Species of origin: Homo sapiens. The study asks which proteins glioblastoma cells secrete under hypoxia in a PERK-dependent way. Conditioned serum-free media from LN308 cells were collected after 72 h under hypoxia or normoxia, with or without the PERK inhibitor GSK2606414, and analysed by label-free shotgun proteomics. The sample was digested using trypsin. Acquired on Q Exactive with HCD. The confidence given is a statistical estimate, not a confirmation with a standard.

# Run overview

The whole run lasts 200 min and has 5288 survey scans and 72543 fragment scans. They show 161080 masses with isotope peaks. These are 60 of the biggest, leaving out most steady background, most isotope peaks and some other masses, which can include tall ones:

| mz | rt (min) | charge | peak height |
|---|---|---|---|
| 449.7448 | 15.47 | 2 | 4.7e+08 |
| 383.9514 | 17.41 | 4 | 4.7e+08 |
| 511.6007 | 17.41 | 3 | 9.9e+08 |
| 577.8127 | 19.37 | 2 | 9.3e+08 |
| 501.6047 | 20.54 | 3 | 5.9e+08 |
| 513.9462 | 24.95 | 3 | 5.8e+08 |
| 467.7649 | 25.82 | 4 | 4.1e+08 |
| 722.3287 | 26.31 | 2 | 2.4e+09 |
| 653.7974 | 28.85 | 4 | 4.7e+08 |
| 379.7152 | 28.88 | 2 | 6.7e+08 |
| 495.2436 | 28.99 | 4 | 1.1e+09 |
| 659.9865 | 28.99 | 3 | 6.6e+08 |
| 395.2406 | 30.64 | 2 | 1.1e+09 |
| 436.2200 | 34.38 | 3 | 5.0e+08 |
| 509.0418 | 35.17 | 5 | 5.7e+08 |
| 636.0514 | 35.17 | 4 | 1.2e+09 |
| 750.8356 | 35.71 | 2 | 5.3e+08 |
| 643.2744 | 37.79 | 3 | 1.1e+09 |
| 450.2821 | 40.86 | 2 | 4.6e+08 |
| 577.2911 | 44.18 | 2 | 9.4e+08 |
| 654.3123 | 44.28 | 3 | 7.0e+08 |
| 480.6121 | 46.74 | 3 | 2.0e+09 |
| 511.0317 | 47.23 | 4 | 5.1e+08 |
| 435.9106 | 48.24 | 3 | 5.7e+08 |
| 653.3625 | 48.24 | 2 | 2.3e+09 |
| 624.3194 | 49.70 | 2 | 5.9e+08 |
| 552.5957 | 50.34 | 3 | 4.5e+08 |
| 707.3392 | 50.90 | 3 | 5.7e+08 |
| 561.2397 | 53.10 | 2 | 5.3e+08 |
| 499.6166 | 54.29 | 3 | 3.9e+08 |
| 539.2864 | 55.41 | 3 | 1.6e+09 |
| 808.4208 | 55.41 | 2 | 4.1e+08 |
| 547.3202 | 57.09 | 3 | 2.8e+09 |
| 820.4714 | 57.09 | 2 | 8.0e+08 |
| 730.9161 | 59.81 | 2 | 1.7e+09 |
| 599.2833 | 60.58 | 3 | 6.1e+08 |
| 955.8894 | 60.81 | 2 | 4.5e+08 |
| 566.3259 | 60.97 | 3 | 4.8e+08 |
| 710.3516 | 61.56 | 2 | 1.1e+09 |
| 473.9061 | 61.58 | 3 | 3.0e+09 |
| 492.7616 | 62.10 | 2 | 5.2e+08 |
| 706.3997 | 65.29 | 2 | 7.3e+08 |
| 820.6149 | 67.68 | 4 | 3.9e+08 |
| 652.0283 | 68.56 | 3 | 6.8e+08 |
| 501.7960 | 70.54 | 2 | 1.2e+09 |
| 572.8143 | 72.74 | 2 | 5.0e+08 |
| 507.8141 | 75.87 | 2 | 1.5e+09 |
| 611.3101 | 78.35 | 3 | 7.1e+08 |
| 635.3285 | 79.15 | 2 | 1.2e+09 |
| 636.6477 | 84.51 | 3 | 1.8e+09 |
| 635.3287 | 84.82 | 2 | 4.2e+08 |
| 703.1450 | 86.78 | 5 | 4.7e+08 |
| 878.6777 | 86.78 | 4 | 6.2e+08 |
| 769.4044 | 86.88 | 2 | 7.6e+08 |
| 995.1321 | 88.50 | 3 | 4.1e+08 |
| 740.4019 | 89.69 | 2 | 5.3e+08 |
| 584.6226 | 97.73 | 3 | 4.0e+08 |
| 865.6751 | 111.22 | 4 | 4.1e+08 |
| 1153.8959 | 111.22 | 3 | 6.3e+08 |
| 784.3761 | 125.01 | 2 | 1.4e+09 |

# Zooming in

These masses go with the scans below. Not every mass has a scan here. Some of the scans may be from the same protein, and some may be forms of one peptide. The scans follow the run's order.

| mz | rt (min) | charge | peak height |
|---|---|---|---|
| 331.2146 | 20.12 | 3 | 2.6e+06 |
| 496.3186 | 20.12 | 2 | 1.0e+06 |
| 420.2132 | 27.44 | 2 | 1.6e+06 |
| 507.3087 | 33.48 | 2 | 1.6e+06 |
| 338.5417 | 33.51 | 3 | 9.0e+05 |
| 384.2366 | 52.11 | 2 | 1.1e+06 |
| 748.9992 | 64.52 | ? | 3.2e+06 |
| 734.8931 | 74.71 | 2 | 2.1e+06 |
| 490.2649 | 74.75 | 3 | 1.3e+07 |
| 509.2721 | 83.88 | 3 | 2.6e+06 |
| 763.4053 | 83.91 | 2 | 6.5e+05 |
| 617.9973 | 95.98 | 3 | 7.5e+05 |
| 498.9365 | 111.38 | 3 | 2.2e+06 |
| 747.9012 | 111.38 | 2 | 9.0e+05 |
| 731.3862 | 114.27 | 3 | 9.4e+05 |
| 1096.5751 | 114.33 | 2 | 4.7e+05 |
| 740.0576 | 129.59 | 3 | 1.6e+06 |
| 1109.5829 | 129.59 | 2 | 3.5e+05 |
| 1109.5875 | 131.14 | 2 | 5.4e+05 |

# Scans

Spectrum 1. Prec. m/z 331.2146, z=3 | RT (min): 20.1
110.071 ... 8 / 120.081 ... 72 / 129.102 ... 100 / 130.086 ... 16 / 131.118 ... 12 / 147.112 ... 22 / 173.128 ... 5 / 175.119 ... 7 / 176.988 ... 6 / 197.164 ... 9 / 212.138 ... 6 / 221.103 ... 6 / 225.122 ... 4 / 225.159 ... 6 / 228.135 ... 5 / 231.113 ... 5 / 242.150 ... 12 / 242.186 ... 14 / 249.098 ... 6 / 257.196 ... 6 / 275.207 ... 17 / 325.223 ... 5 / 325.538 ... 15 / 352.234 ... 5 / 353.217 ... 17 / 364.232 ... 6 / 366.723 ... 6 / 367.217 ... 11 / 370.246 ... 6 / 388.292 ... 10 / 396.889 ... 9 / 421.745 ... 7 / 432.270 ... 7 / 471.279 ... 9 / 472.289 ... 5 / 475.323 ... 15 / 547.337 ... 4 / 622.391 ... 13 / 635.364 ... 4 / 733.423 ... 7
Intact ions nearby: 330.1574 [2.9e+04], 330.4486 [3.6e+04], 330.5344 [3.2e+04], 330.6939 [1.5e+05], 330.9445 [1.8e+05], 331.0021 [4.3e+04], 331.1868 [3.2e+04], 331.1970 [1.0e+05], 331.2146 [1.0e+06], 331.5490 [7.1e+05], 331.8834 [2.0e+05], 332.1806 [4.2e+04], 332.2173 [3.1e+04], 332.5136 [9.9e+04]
First choice: KLQFSLKK [high, 99%]
From: Transcription factor BTF3 (BTF3, P20290)
Assignments:
129.102	y1-H2O
120.081	imm F
147.112	y1
353.217	b3-NH3
275.207	y2
130.086	y1-NH3
475.323	y4
325.538	precursor-NH3 3+
242.186	b2
622.391	y5
242.150	internal LQ
367.217	y6-NH3 2+
388.292	y3
432.270	y7 2+
733.423	y6-NH3
225.159	b2-NH3
366.723	y6-H2O 2+
370.246	b3
257.196	y2-H2O
352.234	b3-H2O

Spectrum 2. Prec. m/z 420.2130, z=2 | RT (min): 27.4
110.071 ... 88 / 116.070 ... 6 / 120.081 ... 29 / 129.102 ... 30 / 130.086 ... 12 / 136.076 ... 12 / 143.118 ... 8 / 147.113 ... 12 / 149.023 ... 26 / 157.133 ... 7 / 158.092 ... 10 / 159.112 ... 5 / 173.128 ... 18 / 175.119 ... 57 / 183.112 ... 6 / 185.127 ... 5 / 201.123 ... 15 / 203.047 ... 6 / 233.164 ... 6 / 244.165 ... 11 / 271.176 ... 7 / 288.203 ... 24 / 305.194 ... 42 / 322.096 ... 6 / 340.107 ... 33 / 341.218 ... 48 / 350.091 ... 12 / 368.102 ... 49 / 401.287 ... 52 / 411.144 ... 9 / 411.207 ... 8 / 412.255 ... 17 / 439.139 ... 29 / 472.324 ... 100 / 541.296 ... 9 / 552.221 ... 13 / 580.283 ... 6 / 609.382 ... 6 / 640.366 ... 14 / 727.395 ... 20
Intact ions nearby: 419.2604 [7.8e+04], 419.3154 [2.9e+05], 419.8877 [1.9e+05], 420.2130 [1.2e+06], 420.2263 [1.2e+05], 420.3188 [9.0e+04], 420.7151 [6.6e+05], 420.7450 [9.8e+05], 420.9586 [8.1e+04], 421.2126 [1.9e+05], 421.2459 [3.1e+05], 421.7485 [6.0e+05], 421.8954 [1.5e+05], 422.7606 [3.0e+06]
First choice: C(pyrocam)SHALIR [medium, 75%]
From: Putative hydrolase DDAH2 (DDAH2, O95865), if the peptide is right
Assignments:
472.324	y4
110.071	imm H
175.119	y1
401.287	y3
368.102	b3
305.194	y5 2+
340.107	a3
439.139	b4
288.203	y2
552.221	b5
350.091	b3-H2O
158.092	y1-NH3
411.144	a4
411.207	precursor-H2O 2+
271.176	y2-NH3
157.133	internal AL-CO
203.047	a2
609.382	y5
185.127	internal AL

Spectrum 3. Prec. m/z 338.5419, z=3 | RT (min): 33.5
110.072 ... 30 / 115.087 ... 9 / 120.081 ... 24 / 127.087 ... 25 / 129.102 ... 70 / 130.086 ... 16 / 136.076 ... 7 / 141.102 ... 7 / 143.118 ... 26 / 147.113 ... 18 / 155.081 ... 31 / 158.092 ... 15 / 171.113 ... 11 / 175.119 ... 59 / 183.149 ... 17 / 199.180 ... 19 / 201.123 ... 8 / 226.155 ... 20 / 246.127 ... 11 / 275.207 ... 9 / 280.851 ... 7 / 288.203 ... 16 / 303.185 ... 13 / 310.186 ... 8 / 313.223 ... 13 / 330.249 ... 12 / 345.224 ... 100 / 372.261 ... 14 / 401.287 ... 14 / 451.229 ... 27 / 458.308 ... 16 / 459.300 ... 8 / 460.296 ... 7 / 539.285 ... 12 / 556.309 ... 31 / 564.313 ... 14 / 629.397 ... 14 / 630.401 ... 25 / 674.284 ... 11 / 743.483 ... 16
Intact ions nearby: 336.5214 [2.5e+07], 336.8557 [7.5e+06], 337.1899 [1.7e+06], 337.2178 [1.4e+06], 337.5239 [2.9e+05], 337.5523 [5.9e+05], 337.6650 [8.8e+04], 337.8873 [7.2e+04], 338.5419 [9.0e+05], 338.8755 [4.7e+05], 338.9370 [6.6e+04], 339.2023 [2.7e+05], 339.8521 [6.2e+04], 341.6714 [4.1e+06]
First choice: KALQDLGLR [high, 99%]
From: Putative hydrolase DDAH2 (DDAH2, O95865)
Assignments:
345.224	y3
175.119	y1
556.309	b5
288.203	y2
458.308	y4
158.092	y1-NH3
313.223	b3
539.285	b5-NH3

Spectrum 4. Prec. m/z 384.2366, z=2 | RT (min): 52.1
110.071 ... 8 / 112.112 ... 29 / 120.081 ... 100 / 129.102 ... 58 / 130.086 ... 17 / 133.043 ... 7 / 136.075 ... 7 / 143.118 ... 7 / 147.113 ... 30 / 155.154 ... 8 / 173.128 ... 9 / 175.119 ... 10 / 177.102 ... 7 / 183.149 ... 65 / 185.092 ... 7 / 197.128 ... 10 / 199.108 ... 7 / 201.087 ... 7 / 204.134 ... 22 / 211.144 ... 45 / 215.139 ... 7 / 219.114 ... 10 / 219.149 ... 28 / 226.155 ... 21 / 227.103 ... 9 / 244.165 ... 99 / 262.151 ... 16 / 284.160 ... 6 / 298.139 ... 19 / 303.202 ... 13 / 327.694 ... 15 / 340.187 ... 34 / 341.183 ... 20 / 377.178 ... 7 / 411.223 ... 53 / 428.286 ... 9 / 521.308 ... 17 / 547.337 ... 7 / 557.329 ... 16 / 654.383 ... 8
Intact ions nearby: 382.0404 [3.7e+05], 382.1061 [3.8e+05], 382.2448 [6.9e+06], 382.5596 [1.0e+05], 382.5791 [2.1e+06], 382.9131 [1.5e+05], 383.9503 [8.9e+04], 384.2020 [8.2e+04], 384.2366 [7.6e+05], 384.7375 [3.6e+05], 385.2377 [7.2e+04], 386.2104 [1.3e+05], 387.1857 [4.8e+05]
First choice: none found

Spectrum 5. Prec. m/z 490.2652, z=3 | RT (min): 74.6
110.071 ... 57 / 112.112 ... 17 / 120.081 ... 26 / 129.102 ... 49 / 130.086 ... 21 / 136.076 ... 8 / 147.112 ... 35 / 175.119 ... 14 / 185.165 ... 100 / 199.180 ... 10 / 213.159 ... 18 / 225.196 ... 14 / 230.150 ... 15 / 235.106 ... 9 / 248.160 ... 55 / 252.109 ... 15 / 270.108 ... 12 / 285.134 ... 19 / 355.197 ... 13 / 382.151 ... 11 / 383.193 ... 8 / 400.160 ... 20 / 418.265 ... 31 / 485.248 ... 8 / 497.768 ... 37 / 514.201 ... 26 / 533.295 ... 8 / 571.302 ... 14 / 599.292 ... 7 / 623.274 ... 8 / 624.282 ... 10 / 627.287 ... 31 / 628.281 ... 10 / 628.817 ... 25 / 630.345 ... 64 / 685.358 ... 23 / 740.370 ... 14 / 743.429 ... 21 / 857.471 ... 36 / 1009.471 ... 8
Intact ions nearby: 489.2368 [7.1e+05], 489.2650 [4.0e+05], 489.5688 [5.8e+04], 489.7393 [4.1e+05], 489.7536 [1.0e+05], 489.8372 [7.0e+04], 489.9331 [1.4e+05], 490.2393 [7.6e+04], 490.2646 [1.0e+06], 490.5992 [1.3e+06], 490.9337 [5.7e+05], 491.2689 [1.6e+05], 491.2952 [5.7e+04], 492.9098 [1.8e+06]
First choice: VLDFHNLPDGITK [high, 99%]
From: Collagen alpha-1(V) chain (COL5A1, P20908)
Assignments:
185.165	a2
630.345	y6
110.071	imm H
248.160	y2
129.102	y1-H2O
497.768	y9 2+
857.471	y8
147.112	y1
418.265	y4
514.201	internal DFHN
120.081	imm F
628.817	y11 2+
685.358	y12 2+
743.429	y7
130.086	y1-NH3
400.160	internal DFH
285.134	internal FH
213.159	b2
252.109	internal HN
230.150	y2-H2O
571.302	y10 2+
270.108	internal PDG
383.193	internal LPDG
533.295	y5

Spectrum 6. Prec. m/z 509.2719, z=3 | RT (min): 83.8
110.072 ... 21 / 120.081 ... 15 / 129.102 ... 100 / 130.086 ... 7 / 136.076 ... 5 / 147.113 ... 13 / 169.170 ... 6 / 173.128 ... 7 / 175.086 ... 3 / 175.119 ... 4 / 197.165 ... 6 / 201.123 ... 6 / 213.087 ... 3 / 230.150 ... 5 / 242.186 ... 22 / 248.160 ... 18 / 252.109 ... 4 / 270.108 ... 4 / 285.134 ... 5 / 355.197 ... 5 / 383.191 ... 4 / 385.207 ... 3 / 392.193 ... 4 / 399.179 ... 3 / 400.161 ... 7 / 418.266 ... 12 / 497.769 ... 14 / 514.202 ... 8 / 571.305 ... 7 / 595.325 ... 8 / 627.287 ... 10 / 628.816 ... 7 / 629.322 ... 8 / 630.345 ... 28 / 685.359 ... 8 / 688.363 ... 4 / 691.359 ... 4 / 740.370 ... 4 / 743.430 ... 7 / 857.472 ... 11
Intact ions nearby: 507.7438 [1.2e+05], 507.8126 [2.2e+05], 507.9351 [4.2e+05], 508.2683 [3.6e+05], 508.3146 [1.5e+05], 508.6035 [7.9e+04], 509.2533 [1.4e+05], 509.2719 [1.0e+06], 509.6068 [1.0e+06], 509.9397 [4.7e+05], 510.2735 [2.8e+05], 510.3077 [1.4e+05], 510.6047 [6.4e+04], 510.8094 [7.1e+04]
Compared with scan 5, this peptide measures about 57.02 Da heavier. Recurring here: that scan's y4, y6, y7, y8, y9 2+, y10 2+, y11 2+ and y12 2+.
First choice: (cam)-VLDFHNLPDGITK [fairly high, 90%]
From: Collagen alpha-1(V) chain (COL5A1, P20908)
Assignments:
129.102	a1
630.345	y6
242.186	a2
110.072	imm H
248.160	y2
120.081	imm F
497.769	y9 2+
147.113	y1
418.266	y4
857.472	y8
514.202	internal DFHN
629.322	y11 2+ M+1
685.359	y12 2+
400.161	internal DFH
130.086	y1-NH3
628.816	y11 2+
743.430	y7
571.305	y10 2+
201.123	y4-NH3 2+
285.134	internal FH
230.150	y2-H2O
392.193	b6 2+
270.108	internal PDG
252.109	internal HN
383.191	b6-H2O 2+
399.179	internal FHN
385.207	b3
213.087	internal PD

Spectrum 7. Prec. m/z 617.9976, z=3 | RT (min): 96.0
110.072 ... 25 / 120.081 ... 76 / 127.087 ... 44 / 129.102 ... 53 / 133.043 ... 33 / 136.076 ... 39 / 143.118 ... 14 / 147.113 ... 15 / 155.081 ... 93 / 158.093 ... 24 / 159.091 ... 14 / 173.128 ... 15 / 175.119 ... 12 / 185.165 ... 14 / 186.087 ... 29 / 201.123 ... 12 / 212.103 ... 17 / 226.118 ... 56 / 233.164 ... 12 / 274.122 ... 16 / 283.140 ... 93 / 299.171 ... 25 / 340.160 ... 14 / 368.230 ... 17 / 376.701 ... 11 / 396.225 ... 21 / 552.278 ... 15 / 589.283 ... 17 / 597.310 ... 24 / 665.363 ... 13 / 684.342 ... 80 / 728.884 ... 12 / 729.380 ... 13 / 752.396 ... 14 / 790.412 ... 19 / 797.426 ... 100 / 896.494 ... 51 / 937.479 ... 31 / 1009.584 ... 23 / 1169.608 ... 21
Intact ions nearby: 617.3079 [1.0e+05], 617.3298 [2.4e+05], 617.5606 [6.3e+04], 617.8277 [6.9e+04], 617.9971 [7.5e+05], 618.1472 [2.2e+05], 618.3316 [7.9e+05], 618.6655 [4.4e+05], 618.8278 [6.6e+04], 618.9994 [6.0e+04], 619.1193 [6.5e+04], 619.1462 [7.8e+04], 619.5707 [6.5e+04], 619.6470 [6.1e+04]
First choice: (+26)-AGAGLSSLC(cam)LVLSTRPHS [fairly high, 90%]
From: Putative hydrolase DDAH2 (DDAH2, O95865)
Assignments:
797.426	y7
283.140	b4
155.081	b2
684.342	y6
226.118	b3
896.494	y8
127.087	a2
133.043	imm C(cam)
186.087	internal GAG
110.072	imm H
299.171	internal GAGL
597.310	y5
1009.584	y9
396.225	b5
1169.608	y10
368.230	a5
274.122	internal LC(cam)
173.128	internal LS-CO
552.278	b7-H2O
340.160	y3
665.363	b8-H2O
729.380	y13 2+ M+1
201.123	internal LS
728.884	y13 2+

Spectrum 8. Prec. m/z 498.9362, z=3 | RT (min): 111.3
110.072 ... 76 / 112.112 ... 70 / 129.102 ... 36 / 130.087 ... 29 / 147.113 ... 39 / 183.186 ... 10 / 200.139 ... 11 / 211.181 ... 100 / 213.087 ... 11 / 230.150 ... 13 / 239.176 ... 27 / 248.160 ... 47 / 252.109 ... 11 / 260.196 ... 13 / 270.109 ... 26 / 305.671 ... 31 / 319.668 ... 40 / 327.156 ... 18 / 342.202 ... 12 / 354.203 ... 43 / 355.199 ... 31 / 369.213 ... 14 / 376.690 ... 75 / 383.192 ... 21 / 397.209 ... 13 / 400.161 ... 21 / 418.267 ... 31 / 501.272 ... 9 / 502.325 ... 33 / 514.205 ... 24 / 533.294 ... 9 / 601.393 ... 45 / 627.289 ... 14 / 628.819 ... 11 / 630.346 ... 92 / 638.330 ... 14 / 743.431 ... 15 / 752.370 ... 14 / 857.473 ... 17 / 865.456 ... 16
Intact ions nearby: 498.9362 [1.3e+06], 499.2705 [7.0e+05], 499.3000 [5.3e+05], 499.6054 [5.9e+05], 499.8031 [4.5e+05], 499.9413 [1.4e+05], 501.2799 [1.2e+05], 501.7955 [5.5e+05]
Relative to scan 5, the neutral mass is about 26.01 Da heavier. Shared peaks include scan 5's y1, y2, y4, y5, y6, y7, y8 and y11 2+. Shifted by that mass: scan 5's b2 to 239.176.
First choice: (+26)-VLDFHNLPDGITK [fairly high, 90%]
From: Collagen alpha-1(V) chain (COL5A1, P20908)
Assignments:
211.181	a2
630.346	y6
110.072	imm H
376.690	b6 2+
248.160	y2
354.203	b3
319.668	b5 2+
147.113	y1
129.102	y1-H2O
418.267	y4
130.087	y1-NH3
239.176	b2
270.109	internal PDG
514.205	internal DFHN
400.161	internal DFH
383.192	internal LPDG
857.473	y8
865.456	b7
743.431	y7
638.330	b5
752.370	b6
230.150	y2-H2O
213.087	internal PD
252.109	internal HN
628.819	y11 2+
533.294	y5
501.272	b4

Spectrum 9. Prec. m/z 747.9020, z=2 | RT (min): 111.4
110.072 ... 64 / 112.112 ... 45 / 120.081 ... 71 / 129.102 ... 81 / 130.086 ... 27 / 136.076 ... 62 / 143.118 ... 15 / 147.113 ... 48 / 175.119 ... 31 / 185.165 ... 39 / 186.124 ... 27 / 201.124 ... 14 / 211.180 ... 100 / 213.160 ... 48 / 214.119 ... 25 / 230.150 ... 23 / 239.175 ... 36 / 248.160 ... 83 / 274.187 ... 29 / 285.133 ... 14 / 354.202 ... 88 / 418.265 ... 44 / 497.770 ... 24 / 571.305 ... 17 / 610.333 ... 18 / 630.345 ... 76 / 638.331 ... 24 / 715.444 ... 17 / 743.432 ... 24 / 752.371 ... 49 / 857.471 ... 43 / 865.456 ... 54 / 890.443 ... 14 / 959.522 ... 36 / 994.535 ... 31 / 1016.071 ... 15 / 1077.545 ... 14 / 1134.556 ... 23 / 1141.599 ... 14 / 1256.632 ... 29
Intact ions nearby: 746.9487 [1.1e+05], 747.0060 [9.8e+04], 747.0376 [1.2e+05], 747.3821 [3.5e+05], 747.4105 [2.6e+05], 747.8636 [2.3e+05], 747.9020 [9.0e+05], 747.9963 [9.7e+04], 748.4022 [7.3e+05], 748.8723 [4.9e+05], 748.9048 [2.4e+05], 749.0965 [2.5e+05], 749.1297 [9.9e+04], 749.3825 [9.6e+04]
Same neutral mass as scan 8, at another charge and at about the same time. Recurring here: scan 8's b6, b7, y1, y2, y4, y6, y7 and y8.
First choice: (+26)-VLDFHNLPDGITK [fairly high, 85%]
From: Collagen alpha-1(V) chain (COL5A1, P20908)
Assignments:
211.180	a2
354.202	b3
248.160	y2
129.102	y1-H2O
630.345	y6
120.081	imm F
110.072	imm H
865.456	b7
752.371	b6
147.113	y1
418.265	y4
857.471	y8
239.175	b2
994.535	y9
1256.632	y11
130.086	y1-NH3
638.331	b5
497.770	y9 2+
743.432	y7
1134.556	b10
230.150	y2-H2O
610.333	a5
571.305	y10 2+
1077.545	b9
1141.599	y10
285.133	internal FH

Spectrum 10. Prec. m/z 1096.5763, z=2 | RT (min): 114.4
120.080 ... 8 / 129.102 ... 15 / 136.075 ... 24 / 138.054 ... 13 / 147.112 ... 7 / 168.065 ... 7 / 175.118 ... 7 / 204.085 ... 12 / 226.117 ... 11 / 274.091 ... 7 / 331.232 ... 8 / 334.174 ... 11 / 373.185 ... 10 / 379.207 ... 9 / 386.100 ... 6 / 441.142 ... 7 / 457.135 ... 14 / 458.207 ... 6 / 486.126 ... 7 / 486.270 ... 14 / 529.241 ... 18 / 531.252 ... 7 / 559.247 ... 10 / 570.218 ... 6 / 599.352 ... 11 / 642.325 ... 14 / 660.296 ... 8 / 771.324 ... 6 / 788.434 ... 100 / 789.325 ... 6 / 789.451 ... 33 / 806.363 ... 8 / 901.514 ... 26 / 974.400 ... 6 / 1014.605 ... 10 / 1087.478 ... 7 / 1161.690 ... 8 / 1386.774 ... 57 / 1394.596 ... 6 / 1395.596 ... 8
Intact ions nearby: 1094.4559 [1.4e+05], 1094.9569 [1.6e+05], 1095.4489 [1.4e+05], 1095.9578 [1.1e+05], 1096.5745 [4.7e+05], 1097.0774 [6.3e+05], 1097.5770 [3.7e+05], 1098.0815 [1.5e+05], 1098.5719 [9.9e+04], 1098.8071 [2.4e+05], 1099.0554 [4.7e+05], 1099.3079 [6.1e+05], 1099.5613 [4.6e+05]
First choice: LGYAGNTEPQFIIPSC(cam)IAIK [fairly high, 90%]
From: Actin-related protein 3 (ACTR3, P61158)
Assignments:
788.434	y7
1386.774	y12
901.514	y8
136.075	imm Y
529.241	internal PSC(cam)IA
129.102	y1-H2O
486.270	internal PQFI
642.325	internal PSC(cam)IAI
334.174	b3
599.352	internal PQFII
226.117	internal PQ
373.185	internal PQF
1014.605	y9
559.247	b6-NH3
806.363	b8
331.232	y3
660.296	b7-NH3
120.080	imm F
147.112	y1
458.207	internal IPSC(cam)

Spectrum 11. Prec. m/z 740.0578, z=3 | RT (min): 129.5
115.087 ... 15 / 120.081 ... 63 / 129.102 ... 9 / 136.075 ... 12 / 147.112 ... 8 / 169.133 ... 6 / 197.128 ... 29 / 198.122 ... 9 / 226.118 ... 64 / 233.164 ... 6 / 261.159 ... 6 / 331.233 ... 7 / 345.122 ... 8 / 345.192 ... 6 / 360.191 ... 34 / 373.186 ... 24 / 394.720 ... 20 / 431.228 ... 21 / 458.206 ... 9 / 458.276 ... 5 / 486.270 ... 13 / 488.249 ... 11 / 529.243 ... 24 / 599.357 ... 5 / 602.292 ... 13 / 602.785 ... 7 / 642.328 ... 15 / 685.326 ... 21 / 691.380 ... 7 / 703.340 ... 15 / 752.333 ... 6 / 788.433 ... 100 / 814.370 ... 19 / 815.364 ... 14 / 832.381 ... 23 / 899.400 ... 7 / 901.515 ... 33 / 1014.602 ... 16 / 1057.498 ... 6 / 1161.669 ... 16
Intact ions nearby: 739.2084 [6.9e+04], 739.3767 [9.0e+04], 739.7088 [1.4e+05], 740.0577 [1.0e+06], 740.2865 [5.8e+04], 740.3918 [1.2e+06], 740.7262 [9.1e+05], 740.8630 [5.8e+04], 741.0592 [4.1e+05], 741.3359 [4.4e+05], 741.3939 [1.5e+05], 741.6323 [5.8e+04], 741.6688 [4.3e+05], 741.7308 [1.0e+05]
Relative to scan 10, this peptide measures about 26.01 Da heavier. Shared peaks include that scan's y1, y3, y7, y8 and y9. Shifted by that mass: that scan's b3 to 360.191, b8 to 832.381.
First choice: (+26)-LGYAGNTEPQFIIPSC(cam)IAIK [fairly high, 85%]
From: Actin-related protein 3 (ACTR3, P61158)
Assignments:
788.433	y7
226.118	internal PQ
120.081	imm F
360.191	b3
901.515	y8
197.128	b2
373.186	internal PQF
529.243	internal PSC(cam)IA
832.381	b8
431.228	b4
685.326	b7-H2O
394.720	y7 2+
814.370	b8-H2O
1014.602	y9
1161.669	y10
642.328	internal PSC(cam)IAI
703.340	b7
602.292	b6
486.270	internal PQFI
136.075	imm Y
488.249	b5
129.102	y1-H2O
458.206	internal IPSC(cam)
198.122	internal PQ-CO
147.112	y1
345.122	internal PSC(cam)
331.233	y3
691.380	y6
169.133	a2
1057.498	b10
233.164	internal FI-CO
261.159	internal FI
599.357	internal PQFII

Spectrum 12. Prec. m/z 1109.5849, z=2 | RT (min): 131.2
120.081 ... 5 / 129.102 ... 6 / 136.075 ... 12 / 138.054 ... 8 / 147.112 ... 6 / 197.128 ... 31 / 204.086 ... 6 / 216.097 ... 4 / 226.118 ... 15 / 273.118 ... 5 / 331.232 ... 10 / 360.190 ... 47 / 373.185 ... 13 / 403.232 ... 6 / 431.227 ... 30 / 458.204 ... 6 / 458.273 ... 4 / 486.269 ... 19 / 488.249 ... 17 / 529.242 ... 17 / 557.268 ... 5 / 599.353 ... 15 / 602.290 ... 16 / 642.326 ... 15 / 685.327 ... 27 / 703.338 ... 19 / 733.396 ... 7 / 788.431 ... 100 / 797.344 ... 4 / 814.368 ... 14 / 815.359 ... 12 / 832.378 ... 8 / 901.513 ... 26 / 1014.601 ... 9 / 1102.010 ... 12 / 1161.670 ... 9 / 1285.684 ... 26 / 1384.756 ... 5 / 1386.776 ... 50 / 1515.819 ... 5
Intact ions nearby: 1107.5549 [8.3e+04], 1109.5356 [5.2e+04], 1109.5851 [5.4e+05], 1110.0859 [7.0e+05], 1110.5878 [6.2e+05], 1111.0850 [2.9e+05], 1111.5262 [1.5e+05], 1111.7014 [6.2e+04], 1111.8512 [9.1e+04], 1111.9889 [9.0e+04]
Same neutral mass as scan 11, in a different charge state, but 2 min later. Shared peaks include scan 11's b7, b8, y1, y3, y7, y8, y9 and y10.
First choice: (+26)-LGYAGNTEPQFIIPSC(cam)IAIK [fairly high, 90%]
From: Actin-related protein 3 (ACTR3, P61158)
Assignments:
788.431	y7
1386.776	y12
360.190	b3
197.128	b2
431.227	b4
685.327	b7-H2O
901.513	y8
703.338	b7
486.269	internal PQFI
488.249	b5
529.242	internal PSC(cam)IA
602.290	b6
226.118	internal PQ
599.353	internal PQFII
642.326	internal PSC(cam)IAI
814.368	b8-H2O
373.185	internal PQF
815.359	b8-NH3
136.075	imm Y
331.232	y3
1014.601	y9
1161.670	y10
832.378	b8
129.102	y1-H2O
458.204	internal IPSC(cam)
147.112	y1
403.232	a4
120.081	imm F
1515.819	y13
273.118	internal GNT
216.097	internal NT

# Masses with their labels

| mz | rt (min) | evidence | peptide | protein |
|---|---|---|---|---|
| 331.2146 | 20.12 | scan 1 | KLQFSLKK | BTF3 |
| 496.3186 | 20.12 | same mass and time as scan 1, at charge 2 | KLQFSLKK | BTF3 |
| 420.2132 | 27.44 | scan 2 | C(pyrocam)SHALIR (uncertain) | DDAH2, if the peptide is right |
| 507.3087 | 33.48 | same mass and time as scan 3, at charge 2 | KALQDLGLR | DDAH2 |
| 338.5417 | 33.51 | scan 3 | KALQDLGLR | DDAH2 |
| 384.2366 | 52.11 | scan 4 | no label | - |
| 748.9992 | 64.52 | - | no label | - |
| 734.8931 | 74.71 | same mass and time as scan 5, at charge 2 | VLDFHNLPDGITK | COL5A1 |
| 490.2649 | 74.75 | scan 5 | VLDFHNLPDGITK | COL5A1 |
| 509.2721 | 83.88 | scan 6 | (cam)-VLDFHNLPDGITK | COL5A1 |
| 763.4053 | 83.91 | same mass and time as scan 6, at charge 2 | (cam)-VLDFHNLPDGITK | COL5A1 |
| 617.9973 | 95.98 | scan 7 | (+26)-AGAGLSSLC(cam)LVLSTRPHS | DDAH2 |
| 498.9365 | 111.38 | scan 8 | (+26)-VLDFHNLPDGITK | COL5A1 |
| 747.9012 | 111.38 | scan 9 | (+26)-VLDFHNLPDGITK | COL5A1 |
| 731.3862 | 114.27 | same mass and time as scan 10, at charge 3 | LGYAGNTEPQFIIPSC(cam)IAIK | ACTR3 |
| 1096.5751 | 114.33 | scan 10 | LGYAGNTEPQFIIPSC(cam)IAIK | ACTR3 |
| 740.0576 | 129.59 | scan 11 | (+26)-LGYAGNTEPQFIIPSC(cam)IAIK | ACTR3 |
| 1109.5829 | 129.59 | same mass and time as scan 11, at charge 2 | (+26)-LGYAGNTEPQFIIPSC(cam)IAIK | ACTR3 |
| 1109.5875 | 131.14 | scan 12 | (+26)-LGYAGNTEPQFIIPSC(cam)IAIK | ACTR3 |

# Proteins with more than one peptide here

- Scans 3 and 7: 2 peptides of Putative hydrolase DDAH2 (DDAH2, O95865). These scans cover residues 105-113 and 268-285 of its 285 residues. Scan 2 may belong here too.